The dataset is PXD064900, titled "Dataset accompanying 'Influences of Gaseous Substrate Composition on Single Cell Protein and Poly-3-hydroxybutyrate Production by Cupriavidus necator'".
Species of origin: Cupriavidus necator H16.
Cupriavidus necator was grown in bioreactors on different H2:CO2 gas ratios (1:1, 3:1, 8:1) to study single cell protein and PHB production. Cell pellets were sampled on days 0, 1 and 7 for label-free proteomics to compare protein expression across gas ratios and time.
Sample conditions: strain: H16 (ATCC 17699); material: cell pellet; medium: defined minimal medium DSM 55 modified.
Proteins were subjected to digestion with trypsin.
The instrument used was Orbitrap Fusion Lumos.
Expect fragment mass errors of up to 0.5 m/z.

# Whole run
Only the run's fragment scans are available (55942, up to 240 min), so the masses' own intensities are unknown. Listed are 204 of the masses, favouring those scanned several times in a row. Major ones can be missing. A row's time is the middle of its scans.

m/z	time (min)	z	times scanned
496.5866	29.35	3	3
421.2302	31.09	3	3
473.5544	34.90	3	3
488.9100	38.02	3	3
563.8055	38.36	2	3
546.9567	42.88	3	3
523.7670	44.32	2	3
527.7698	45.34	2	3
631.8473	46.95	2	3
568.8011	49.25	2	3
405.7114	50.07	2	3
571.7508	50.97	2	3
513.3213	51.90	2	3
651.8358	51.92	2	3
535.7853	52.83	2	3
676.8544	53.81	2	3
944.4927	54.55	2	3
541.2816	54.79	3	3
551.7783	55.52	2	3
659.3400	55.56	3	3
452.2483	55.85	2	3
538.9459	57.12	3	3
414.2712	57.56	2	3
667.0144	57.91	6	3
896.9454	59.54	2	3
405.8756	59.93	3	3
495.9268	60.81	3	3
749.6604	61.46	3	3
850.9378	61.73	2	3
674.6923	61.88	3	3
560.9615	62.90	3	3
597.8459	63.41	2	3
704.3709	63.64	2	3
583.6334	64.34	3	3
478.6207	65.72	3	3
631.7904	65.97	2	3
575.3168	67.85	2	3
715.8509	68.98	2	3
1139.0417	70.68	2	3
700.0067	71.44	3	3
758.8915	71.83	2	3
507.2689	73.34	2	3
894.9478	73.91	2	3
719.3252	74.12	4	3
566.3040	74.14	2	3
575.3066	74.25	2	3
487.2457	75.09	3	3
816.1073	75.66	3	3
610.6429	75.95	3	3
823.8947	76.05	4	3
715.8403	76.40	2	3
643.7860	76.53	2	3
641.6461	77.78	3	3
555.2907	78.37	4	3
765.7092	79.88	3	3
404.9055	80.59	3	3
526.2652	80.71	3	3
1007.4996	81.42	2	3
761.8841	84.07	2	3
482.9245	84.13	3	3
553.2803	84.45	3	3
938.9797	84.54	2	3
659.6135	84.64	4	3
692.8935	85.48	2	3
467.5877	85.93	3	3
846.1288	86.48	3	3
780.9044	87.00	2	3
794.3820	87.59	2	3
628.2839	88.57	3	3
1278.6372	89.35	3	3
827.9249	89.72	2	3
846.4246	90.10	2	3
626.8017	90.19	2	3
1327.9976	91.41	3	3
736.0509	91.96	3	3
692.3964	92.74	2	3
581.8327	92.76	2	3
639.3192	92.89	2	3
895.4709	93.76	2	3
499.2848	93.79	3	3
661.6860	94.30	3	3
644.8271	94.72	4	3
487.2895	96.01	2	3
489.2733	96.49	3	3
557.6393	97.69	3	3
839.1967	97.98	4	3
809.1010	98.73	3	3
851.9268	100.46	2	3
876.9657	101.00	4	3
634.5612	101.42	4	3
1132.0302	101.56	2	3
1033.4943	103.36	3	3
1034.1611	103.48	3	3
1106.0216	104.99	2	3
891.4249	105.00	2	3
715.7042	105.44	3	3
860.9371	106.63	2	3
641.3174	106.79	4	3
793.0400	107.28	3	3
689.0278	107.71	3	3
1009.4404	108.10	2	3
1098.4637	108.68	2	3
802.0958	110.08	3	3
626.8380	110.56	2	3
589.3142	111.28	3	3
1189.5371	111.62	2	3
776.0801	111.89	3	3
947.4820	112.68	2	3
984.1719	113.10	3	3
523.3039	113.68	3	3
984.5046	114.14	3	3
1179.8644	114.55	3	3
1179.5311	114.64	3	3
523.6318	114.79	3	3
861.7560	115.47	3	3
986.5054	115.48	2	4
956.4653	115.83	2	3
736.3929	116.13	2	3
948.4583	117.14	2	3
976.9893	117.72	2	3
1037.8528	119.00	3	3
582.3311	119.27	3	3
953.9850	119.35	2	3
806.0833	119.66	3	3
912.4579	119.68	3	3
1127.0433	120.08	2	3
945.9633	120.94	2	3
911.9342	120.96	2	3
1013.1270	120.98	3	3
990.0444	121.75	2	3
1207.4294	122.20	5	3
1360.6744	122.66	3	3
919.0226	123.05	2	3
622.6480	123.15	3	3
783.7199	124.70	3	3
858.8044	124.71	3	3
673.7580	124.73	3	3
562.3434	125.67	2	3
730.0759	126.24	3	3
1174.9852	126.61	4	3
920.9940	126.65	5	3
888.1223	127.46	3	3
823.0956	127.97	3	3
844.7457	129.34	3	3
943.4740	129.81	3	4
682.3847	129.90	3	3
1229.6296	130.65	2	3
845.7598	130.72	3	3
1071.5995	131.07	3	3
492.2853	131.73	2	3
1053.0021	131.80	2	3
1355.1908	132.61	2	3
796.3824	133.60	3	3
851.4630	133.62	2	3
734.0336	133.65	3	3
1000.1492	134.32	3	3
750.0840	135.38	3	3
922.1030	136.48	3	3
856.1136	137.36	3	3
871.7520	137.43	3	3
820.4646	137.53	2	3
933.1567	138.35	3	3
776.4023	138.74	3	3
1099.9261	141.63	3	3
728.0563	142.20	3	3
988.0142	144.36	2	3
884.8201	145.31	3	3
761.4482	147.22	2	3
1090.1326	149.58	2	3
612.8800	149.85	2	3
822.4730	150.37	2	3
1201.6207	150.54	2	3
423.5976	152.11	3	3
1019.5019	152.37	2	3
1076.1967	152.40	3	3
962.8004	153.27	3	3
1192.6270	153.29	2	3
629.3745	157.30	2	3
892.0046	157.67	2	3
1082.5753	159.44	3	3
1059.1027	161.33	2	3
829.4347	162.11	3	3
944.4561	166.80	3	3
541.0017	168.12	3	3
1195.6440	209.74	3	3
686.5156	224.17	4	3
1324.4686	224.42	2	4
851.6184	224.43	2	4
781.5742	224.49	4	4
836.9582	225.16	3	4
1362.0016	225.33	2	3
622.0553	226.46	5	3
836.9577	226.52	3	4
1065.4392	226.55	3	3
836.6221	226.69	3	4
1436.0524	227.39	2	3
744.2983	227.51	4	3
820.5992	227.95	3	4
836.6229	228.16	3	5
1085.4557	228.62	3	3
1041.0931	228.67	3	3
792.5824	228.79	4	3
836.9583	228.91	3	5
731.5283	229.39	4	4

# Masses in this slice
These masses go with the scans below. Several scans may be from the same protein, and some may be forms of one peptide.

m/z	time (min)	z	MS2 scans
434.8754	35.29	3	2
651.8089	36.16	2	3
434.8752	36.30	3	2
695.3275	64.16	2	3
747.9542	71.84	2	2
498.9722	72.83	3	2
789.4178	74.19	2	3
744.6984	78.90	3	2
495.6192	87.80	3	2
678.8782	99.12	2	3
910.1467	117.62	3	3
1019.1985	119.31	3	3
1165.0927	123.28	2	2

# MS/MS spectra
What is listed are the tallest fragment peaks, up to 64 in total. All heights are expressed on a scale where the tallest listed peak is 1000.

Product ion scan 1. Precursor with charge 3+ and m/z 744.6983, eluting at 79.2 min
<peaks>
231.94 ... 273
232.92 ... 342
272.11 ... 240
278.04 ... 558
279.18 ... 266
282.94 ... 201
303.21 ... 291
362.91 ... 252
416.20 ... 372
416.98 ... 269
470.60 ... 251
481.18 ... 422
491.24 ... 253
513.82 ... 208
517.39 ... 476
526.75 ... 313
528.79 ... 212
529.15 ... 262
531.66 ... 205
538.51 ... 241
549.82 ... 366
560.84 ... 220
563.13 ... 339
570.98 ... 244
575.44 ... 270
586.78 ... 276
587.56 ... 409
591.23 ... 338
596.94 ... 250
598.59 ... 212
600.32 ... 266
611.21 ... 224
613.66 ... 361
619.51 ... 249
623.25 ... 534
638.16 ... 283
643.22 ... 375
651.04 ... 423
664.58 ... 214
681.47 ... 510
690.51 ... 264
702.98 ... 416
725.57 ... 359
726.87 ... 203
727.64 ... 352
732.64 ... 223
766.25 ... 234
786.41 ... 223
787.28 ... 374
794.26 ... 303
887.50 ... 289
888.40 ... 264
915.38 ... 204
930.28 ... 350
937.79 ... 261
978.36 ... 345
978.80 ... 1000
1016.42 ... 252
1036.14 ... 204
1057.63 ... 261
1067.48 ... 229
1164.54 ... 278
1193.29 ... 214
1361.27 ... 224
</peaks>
Sequence: YNPPKTEGVDDETGEALIQR (prob. 90%)
Fragment annotation: 278.04 b2, 303.21 y2, 416.20 y3, 529.15 y4, 600.32 y5 or b5, 664.58 b12-H2O^2+ or y12-H2O^2+, 690.51 y19^3+, 766.25 y14^2+, 786.41 y7, 887.50 y8 or b8, 978.36 y18^2+, 1016.42 y9

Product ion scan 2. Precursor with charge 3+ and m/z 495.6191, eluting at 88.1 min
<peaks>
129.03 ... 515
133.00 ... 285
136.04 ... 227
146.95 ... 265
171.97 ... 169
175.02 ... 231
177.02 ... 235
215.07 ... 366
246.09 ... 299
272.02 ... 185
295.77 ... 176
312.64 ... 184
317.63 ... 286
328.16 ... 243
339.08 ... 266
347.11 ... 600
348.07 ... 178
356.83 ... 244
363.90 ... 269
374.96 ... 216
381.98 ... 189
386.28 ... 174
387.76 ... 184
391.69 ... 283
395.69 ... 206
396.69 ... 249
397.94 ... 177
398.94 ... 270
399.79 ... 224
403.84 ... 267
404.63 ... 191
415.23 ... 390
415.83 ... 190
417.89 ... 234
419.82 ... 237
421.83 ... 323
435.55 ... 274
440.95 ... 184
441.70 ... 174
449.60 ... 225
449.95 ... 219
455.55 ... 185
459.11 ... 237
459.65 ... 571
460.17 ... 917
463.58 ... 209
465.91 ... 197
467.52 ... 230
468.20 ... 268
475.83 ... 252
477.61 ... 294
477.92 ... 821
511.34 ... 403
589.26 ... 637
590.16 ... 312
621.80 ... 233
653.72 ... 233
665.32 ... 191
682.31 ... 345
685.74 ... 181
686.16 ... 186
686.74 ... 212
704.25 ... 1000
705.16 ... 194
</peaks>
Sequence: KILGVGNVDEITAR (prob. 99%)
Fragment annotation: 175.02 y1, 246.09 y2, 347.11 y3, 459.65 y8^2+, 460.17 y4, 511.34 b5, 589.26 y5, 590.16 y5 isotope, 682.31 b7, 704.25 y6, 705.16 y6 isotope

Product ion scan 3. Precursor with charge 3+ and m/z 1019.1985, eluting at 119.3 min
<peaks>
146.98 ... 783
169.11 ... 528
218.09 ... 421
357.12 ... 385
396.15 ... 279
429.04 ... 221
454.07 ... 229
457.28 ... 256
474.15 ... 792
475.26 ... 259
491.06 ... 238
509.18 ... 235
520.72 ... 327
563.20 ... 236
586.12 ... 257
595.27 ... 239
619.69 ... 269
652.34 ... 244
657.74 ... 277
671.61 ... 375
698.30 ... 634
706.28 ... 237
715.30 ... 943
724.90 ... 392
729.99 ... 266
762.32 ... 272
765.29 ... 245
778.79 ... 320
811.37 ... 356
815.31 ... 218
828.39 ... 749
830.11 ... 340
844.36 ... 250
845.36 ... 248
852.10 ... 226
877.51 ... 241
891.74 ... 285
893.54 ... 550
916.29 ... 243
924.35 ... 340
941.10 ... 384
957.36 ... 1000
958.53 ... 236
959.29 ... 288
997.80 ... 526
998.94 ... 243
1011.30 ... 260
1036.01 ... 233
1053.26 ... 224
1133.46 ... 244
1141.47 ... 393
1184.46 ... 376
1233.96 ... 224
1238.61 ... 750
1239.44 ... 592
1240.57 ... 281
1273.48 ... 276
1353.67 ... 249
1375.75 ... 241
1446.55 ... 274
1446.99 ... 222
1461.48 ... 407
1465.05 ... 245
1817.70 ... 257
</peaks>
Sequence: SLAKGEEITQDTSTLENPAILEQLKQAQ (prob. 99%)
Fragment annotation: 146.98 y1, 218.09 y2, 457.28 b5, 474.15 y4, 475.26 y4 isotope, 586.12 b6, 619.69 y11^2+, 698.30 y6-NH3 or b7-NH3, 715.30 y6 or b7, 778.79 b15-H2O^2+, 811.37 b8-NH3, 828.39 b8, 844.36 y7, 891.74 y16^2+, 957.36 y8, 958.53 y8 isotope, 1141.47 y10, 1238.61 y11, 1239.44 y11 isotope, 1273.48 b12, 1461.48 b14, 1817.70 b17

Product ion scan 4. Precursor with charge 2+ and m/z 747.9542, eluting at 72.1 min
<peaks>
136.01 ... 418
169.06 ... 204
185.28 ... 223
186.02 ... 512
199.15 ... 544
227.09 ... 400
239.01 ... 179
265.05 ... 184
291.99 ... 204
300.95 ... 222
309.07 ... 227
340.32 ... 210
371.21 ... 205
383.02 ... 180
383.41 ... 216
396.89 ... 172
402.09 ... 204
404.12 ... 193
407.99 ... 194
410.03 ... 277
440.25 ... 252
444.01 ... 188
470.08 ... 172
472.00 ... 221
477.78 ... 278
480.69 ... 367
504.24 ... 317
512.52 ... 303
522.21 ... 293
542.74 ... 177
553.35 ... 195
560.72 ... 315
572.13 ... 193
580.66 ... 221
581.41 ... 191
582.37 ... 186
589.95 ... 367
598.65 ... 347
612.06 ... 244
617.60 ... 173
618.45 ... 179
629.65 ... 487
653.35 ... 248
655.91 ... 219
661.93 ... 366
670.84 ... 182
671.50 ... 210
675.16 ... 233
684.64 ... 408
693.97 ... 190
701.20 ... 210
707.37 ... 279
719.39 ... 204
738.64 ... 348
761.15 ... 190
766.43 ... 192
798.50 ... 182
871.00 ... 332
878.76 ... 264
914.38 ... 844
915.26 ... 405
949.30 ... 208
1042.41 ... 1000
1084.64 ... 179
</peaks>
Sequence: LILLGAPGAGKGTQAK (prob. 90%)
Fragment annotation: 199.15 a2, 227.09 b2, 340.32 b3, 504.24 y5, 553.35 a6, 738.64 p-H2O^2+, 914.38 y10, 915.26 y10 isotope, 1042.41 y12

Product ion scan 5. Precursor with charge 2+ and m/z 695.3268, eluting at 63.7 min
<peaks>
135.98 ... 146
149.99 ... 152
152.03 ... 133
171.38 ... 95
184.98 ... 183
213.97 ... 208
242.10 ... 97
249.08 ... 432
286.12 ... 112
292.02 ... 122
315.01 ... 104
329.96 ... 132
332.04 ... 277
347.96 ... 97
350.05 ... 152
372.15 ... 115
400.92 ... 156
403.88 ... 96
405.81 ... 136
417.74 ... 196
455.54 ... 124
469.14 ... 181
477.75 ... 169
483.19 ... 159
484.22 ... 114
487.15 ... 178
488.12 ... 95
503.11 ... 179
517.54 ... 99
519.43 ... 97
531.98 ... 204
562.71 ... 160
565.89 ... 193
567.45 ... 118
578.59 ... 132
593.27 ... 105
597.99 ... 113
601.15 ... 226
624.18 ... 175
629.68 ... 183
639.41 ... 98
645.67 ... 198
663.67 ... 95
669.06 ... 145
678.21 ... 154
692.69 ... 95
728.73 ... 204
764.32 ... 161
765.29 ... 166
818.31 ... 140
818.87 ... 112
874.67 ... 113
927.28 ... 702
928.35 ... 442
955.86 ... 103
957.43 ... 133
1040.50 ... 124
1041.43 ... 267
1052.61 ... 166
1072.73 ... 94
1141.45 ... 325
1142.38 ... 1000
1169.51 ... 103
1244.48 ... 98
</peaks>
Sequence: TM[Oxidation]TLYYNPQSR (prob. 99%)
Fragment annotation: 135.98 imm. Y, 249.08 b2, 332.04 b3-H2O, 350.05 b3, 372.15 y3-H2O, 469.14 y4-H2O, 487.15 y4, 601.15 y5, 764.32 y6, 927.28 y7, 928.35 y7 isotope, 1040.50 y8, 1141.45 y9

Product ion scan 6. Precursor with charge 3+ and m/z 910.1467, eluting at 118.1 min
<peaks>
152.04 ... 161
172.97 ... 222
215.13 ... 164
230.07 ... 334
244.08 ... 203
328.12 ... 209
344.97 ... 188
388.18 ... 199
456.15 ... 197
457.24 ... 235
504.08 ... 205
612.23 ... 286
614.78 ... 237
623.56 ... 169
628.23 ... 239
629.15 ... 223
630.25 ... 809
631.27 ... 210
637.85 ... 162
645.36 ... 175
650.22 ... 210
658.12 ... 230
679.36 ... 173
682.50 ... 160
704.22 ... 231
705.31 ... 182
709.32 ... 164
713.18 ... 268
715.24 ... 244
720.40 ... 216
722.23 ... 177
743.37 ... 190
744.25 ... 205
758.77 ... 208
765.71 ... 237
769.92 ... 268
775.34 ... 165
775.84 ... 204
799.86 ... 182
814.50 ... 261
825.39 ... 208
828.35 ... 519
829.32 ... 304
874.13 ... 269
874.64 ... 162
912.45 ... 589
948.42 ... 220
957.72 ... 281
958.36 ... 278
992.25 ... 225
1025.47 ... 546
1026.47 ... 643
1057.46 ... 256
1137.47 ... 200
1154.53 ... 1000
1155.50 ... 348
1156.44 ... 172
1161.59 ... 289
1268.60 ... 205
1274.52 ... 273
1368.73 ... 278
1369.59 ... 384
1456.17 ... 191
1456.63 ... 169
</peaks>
Relative to scan 3, the neutral mass is about 327.16 Da lighter. The peaks in common include scan 3's b5 and b8. Moved by the same mass: that scan's y8 to 630.25 (y5 here), y10 to 814.50 (y7 here).
Sequence: SLAKGEEITQDTSTLENPAILEQLK (prob. 99%)
Fragment annotation: 172.97 a2, 244.08 a3, 388.18 y3, 456.15 y8^2+ or b9-H2O^2+, 457.24 b5, 628.23 b12-H2O^2+, 630.25 y5, 631.27 y5 isotope, 715.24 b7, 722.23 b14-H2O^2+, 743.37 y6, 769.92 y14-H2O^2+, 814.50 y7, 828.35 b8, 829.32 b8 isotope, 912.45 b9-NH3, 958.36 b18^2+, 1025.47 y9, 1057.46 b10, 1154.53 y10, 1155.50 y10 isotope, 1368.73 y12

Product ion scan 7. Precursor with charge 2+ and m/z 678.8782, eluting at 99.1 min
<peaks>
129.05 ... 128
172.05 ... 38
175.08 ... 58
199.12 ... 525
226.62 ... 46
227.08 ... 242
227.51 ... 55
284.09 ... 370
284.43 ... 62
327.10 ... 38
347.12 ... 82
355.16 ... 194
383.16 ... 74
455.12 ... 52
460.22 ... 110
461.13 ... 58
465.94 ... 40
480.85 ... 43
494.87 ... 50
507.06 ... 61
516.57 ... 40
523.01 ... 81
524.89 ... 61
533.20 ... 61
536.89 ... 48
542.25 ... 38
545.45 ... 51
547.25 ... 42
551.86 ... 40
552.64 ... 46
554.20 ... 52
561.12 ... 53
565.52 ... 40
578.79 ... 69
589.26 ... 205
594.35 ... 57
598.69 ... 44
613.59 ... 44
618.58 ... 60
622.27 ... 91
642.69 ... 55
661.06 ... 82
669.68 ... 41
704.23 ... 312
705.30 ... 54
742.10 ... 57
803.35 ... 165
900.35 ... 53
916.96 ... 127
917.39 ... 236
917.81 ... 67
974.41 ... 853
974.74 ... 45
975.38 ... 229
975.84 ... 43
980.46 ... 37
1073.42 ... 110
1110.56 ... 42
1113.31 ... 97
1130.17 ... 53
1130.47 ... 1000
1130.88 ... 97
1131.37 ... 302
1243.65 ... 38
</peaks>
Relative to scan 2, this peptide measures about 128.09 Da lighter. The peaks in common include scan 2's y1, y3, y4, y5 and y6. Shifted by that mass: that scan's b5 to 383.16 (b4 here), b7 to 554.20 (b6 here).
Sequence: ILGVGNVDEITAR (prob. 99%)
Fragment annotation: 175.08 y1, 199.12 a2, 227.08 b2, 284.09 b3, 347.12 y3, 355.16 a4, 383.16 b4, 460.22 y4, 554.20 b6, 589.26 y5, 622.27 y12^2+, 704.23 y6, 705.30 y6 isotope, 803.35 y7, 900.35 y8-NH3, 917.39 y8, 974.41 y9, 1073.42 y10, 1130.47 y11, 1243.65 y12

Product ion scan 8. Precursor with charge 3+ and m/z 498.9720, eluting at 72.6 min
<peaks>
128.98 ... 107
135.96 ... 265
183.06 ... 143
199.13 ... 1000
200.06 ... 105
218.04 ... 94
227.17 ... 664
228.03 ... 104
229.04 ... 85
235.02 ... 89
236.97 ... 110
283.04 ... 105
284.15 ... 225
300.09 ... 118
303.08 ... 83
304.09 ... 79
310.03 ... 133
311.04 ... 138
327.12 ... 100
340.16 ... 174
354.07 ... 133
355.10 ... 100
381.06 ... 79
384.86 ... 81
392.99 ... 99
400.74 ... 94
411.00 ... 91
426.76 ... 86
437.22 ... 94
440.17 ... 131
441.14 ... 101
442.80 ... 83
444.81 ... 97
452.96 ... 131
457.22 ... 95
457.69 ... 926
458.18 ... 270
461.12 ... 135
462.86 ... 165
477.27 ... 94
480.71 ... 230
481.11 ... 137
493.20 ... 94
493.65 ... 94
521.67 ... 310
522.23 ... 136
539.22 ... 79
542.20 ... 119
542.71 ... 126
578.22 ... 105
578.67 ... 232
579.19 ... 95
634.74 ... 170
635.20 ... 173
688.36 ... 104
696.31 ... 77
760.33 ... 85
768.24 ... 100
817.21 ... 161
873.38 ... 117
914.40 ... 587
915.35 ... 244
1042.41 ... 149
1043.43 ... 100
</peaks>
Same neutral mass as scan 4, at another charge and at about the same time. Shared peaks include that scan's b2, b3, y10 and y12.
Sequence: LILLGAPGAGKGTQAK (prob. 99%)
Fragment annotation: 128.98 y1-H2O, 199.13 a2, 218.04 y2, 227.17 b2, 340.16 b3, 381.06 y8^2+, 457.69 y10^2+, 521.67 y12^2+, 578.22 y13^2+, 634.74 y14^2+, 760.33 y8, 817.21 y9, 914.40 y10, 915.35 y10 isotope, 1042.41 y12, 1043.43 y12 isotope

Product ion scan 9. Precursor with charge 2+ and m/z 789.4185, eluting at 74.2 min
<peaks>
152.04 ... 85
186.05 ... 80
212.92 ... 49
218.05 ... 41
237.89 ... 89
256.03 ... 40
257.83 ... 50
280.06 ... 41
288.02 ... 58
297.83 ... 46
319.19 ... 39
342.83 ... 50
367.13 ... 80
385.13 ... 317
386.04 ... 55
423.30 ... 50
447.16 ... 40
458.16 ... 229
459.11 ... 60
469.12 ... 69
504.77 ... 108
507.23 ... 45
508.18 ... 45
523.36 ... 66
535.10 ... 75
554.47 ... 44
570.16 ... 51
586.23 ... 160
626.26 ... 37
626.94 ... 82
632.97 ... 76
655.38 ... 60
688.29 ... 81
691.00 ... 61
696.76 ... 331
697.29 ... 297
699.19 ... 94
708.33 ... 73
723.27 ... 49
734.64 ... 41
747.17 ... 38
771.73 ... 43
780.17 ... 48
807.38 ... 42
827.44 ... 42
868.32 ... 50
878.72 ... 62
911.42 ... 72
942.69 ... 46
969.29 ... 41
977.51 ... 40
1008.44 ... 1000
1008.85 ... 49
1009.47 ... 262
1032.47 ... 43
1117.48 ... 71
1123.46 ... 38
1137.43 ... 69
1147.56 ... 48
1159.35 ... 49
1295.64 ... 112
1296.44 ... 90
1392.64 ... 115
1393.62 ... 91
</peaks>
Sequence: NAPGTEPIVIQPGER (prob. 99%)
Fragment annotation: 186.05 b2, 458.16 y4, 459.11 y4 isotope, 504.77 y9^2+, 570.16 b6, 586.23 y5, 688.29 y13-H2O^2+ or y13-NH3^2+, 696.76 y13^2+, 699.19 y6, 911.42 y8, 1008.44 y9, 1295.64 y12, 1296.44 y12 isotope, 1392.64 y13, 1393.62 y13 isotope

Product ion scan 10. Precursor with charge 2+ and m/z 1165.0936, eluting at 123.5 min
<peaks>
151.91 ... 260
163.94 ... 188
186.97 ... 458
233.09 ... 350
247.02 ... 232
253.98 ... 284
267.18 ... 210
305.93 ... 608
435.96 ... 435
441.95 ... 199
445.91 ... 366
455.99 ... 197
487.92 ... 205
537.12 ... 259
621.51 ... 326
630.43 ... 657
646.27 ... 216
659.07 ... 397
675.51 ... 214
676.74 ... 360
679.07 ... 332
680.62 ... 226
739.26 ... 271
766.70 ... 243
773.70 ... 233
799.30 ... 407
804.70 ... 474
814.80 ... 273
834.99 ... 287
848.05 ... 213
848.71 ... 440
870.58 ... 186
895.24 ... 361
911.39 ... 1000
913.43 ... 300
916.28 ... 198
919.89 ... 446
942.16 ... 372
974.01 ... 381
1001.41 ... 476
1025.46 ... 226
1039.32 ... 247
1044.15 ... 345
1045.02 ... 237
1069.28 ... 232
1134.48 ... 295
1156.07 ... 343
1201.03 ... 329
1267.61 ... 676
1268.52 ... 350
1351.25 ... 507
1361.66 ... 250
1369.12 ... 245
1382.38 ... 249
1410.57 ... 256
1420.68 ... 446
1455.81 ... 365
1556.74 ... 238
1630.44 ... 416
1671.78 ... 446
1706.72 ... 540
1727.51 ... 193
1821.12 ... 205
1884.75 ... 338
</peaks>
Sequence: GEEITQDTSTLENPAILEQLK (prob. 99%)
Fragment annotation: 186.97 b2, 630.43 y5, 911.39 y8, 1025.46 y9, 1156.07 p-H2O^2+, 1267.61 y11, 1268.52 y11 isotope, 1455.81 y13, 1556.74 y14, 1671.78 y15

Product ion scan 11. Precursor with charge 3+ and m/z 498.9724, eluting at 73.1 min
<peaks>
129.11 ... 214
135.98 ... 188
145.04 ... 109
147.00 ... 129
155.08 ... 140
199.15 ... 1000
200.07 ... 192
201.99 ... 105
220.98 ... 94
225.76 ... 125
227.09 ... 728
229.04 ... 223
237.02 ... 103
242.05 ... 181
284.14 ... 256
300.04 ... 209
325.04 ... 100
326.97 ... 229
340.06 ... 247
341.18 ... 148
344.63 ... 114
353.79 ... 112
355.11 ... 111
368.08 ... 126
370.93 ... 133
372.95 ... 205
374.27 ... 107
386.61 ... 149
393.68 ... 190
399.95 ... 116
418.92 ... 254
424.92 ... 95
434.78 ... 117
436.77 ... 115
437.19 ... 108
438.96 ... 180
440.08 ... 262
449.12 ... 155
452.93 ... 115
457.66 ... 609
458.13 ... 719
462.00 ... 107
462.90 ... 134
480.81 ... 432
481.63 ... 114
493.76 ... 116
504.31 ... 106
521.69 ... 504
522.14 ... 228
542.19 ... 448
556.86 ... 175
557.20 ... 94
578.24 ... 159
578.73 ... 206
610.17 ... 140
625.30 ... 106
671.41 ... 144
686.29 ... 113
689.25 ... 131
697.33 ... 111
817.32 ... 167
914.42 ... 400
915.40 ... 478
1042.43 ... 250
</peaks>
Same precursor as scan 8. Shared peaks include that scan's b2, b3, y9, y10, y10^2+, y12 and y12^2+.
Sequence: LILLGAPGAGKGTQAK (prob. 99%)
Fragment annotation: 129.11 y1-H2O, 147.00 y1, 199.15 a2, 227.09 b2, 340.06 b3, 368.08 b8^2+, 458.13 y10^2+, 504.31 y5, 521.69 y12^2+, 578.73 y13^2+, 689.25 y7, 817.32 y9, 914.42 y10, 1042.43 y12

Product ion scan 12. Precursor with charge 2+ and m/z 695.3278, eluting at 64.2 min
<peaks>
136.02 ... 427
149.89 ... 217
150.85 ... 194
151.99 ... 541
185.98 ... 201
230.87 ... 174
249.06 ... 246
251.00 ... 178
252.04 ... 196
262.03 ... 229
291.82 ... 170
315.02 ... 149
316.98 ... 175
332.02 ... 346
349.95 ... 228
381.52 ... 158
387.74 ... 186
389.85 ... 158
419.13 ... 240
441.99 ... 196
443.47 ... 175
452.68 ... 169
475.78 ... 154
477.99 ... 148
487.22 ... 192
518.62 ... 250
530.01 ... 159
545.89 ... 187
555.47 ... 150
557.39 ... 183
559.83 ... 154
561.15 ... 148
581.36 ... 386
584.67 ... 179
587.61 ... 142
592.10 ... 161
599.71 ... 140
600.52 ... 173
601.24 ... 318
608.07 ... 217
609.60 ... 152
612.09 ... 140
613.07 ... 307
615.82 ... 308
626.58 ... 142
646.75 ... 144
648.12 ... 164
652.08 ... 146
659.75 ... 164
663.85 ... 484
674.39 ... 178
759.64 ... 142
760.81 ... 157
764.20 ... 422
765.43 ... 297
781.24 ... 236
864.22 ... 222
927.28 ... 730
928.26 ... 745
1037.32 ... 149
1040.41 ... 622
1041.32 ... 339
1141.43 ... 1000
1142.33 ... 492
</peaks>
The same precursor as scan 5. Shared peaks include that scan's b2, b3, y4, y5, y6, y7, y8 and y9.
Sequence: TM[Oxidation]TLYYNPQSR (prob. 99%)
Fragment annotation: 136.02 imm. Y, 230.87 b2-H2O, 249.06 b2, 262.03 y2, 332.02 b3-H2O, 349.95 b3, 487.22 y4, 601.24 y5, 608.07 b5-H2O, 764.20 y6, 927.28 y7, 1040.41 y8, 1041.32 y8 isotope, 1141.43 y9, 1142.33 y9 isotope

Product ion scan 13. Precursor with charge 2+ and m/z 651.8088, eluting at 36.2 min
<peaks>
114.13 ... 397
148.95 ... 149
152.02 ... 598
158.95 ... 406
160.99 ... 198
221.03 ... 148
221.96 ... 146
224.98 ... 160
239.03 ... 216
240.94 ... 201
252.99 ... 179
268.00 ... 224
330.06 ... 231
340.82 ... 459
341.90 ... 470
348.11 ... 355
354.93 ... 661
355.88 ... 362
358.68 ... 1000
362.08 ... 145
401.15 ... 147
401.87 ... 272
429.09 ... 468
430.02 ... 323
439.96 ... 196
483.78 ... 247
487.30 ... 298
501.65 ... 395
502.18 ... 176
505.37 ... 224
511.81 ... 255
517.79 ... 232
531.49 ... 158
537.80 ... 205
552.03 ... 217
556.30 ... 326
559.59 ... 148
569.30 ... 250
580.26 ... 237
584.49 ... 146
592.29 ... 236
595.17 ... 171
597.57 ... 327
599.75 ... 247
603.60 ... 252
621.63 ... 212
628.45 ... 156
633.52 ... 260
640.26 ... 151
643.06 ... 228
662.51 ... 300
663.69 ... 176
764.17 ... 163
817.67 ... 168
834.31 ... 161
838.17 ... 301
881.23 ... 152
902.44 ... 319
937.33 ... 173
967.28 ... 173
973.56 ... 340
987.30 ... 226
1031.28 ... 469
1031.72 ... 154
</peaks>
Sequence: SAIESVM[Oxidation]QEHR (prob. 90%)
Fragment annotation: 158.95 b2, 358.68 y5^2+, 401.15 b4, 569.30 y4, 643.06 p-H2O^2+, 902.44 y7, 1031.28 y8

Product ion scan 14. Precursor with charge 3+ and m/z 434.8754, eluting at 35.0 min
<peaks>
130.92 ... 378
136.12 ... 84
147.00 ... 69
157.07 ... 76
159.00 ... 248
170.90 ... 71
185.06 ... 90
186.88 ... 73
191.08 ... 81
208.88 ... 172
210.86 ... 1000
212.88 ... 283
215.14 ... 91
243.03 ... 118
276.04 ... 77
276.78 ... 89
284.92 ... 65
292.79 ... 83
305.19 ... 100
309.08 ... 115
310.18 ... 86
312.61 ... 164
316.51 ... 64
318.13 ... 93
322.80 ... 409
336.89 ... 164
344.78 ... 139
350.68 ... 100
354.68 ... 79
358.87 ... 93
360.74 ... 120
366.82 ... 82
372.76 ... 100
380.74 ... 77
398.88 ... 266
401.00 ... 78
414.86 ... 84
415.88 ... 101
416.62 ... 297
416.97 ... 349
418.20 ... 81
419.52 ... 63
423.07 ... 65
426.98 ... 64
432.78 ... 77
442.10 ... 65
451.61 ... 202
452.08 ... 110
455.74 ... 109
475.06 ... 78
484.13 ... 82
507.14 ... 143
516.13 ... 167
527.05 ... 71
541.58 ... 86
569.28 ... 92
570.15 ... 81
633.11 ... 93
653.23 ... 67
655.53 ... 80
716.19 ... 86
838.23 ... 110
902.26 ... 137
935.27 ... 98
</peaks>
The same neutral mass as scan 13, at another charge. Recurring here: that scan's b2, b4, y4 and y7.
Sequence: SAIESVM[Oxidation]QEHR (prob. 95%)
Fragment annotation: 130.92 a2, 159.00 b2, 344.78 y8^3+, 358.87 y5^2+ or b7-H2O^2+, 401.00 b4, 451.61 y7^2+, 516.13 y8^2+, 569.28 y4, 716.19 y5, 902.26 y7

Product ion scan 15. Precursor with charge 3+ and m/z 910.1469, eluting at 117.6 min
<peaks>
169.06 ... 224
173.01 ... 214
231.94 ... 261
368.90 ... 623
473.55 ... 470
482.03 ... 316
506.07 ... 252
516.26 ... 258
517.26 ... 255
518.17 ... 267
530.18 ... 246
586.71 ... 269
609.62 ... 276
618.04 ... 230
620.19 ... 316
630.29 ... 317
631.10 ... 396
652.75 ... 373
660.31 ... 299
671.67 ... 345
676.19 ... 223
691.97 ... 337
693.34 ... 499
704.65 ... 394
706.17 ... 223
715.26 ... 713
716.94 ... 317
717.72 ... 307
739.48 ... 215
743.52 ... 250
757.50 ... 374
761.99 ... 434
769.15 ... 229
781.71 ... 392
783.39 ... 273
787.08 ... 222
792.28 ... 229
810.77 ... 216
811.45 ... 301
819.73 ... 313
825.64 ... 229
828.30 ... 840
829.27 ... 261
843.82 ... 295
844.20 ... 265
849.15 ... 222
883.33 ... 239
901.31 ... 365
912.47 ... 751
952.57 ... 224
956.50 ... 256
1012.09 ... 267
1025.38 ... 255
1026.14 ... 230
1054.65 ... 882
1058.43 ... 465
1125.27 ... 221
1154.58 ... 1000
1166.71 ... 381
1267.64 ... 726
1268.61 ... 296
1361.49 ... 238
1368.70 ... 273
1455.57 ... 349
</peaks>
The same precursor as scan 6. Shared peaks include scan 6's b7, b8, y5, y6, y9, y10 and y12.
Sequence: SLAKGEEITQDTSTLENPAILEQLK (prob. 90%)
Fragment annotation: 173.01 a2, 517.26 y4, 586.71 b11^2+, 630.29 y5, 715.26 b7, 743.52 y6, 819.73 y22^3+, 828.30 b8, 829.27 b8 isotope, 1025.38 y9, 1154.58 y10, 1267.64 y11, 1268.61 y11 isotope, 1368.70 y12

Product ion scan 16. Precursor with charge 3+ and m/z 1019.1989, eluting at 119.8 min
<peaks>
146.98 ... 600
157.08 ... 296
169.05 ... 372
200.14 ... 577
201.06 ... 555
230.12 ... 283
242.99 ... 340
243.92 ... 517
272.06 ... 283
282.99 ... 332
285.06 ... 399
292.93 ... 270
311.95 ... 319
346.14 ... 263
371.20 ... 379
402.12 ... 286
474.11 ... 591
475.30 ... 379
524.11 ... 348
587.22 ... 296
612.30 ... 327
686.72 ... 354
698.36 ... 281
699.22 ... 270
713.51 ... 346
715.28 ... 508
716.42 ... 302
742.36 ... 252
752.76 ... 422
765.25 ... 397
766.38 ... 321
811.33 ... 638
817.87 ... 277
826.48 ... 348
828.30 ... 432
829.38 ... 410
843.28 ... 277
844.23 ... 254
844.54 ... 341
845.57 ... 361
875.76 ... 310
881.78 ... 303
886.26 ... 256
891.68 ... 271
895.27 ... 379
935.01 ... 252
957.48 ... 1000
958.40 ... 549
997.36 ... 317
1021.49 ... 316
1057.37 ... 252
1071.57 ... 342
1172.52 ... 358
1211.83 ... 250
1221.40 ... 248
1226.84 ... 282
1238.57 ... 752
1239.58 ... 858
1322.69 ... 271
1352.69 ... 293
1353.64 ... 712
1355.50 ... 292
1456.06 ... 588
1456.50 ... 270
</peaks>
The same precursor as scan 3. Recurring here: scan 3's b8, y1, y4, y7, y8, y11 and y16^2+.
Sequence: SLAKGEEITQDTSTLENPAILEQLKQAQ (prob. 98%)
Fragment annotation: 146.98 y1, 272.06 b3, 346.14 y3, 474.11 y4, 587.22 y5, 698.36 y6-NH3 or b7-NH3, 715.28 y6 or b7, 811.33 b8-NH3, 828.30 b8, 843.28 b16-H2O^2+, 844.54 y7, 891.68 y16^2+, 957.48 y8, 958.40 y8 isotope, 1057.37 b10, 1172.52 b11, 1238.57 y11, 1352.69 y12, 1355.50 b25^2+

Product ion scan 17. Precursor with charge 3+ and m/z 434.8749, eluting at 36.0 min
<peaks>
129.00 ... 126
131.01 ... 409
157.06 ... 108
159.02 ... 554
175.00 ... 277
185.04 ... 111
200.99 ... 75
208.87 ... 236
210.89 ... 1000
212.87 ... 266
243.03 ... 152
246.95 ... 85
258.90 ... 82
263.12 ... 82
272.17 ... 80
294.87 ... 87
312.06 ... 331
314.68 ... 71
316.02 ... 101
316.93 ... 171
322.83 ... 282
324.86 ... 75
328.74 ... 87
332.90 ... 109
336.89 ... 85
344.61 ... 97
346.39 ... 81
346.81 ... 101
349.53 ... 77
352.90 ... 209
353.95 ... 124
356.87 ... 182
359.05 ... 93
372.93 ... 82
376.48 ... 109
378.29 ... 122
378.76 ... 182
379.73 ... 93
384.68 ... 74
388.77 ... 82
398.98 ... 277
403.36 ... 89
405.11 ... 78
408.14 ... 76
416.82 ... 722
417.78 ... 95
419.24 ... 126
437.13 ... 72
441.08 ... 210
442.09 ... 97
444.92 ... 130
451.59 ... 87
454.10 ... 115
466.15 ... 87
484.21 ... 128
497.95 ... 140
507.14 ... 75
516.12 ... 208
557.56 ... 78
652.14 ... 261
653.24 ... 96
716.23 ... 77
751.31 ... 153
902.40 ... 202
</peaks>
The same precursor as scan 14. Shared peaks include that scan's b2, y7, y7^2+ and y8^2+.
Sequence: SAIESVM[Oxidation]QEHR (prob. 99%)
Fragment annotation: 131.01 a2, 157.06 y1-H2O, 159.02 b2, 175.00 y1, 200.99 b4^2+, 312.06 y2, 349.53 y5-H2O^2+, 408.14 y6^2+, 441.08 y3, 451.59 y7^2+, 507.14 y8-H2O^2+, 516.12 y8^2+, 902.40 y7

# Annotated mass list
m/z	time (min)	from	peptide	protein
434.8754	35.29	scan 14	SAIESVM[Oxidation]QEHR	acsA
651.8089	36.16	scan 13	SAIESVM[Oxidation]QEHR	acsA
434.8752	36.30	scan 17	SAIESVM[Oxidation]QEHR	acsA
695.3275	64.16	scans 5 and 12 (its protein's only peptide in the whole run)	TM[Oxidation]TLYYNPQSR	Glutathione S-transferase (Q0KB41) (rests on one peptide)
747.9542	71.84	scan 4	LILLGAPGAGKGTQAK	adk
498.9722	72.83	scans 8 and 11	LILLGAPGAGKGTQAK	adk
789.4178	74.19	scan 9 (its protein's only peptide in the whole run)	NAPGTEPIVIQPGER	dut (rests on one peptide)
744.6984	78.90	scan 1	YNPPKTEGVDDETGEALIQR	adk
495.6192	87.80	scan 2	KILGVGNVDEITAR	adk
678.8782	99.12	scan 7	ILGVGNVDEITAR	adk
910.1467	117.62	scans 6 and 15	SLAKGEEITQDTSTLENPAILEQLK	acsA
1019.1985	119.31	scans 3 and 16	SLAKGEEITQDTSTLENPAILEQLKQAQ	acsA
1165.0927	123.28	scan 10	GEEITQDTSTLENPAILEQLK	acsA

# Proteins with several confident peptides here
- Scans 1, 2, 4, 7, 8 and 11: 4 peptides of Adenylate kinase (adk, Q0KE20). These scans cover residues 3-18, 137-156 and 202-215 of its 221 residues.
- Scans 3, 6, 10, 13, 14, 15, 16 and 17: 4 peptides of Acetyl-coenzyme A synthetase (acsA, P31638). These scans cover residues 2-12 and 633-660 of its 660 residues.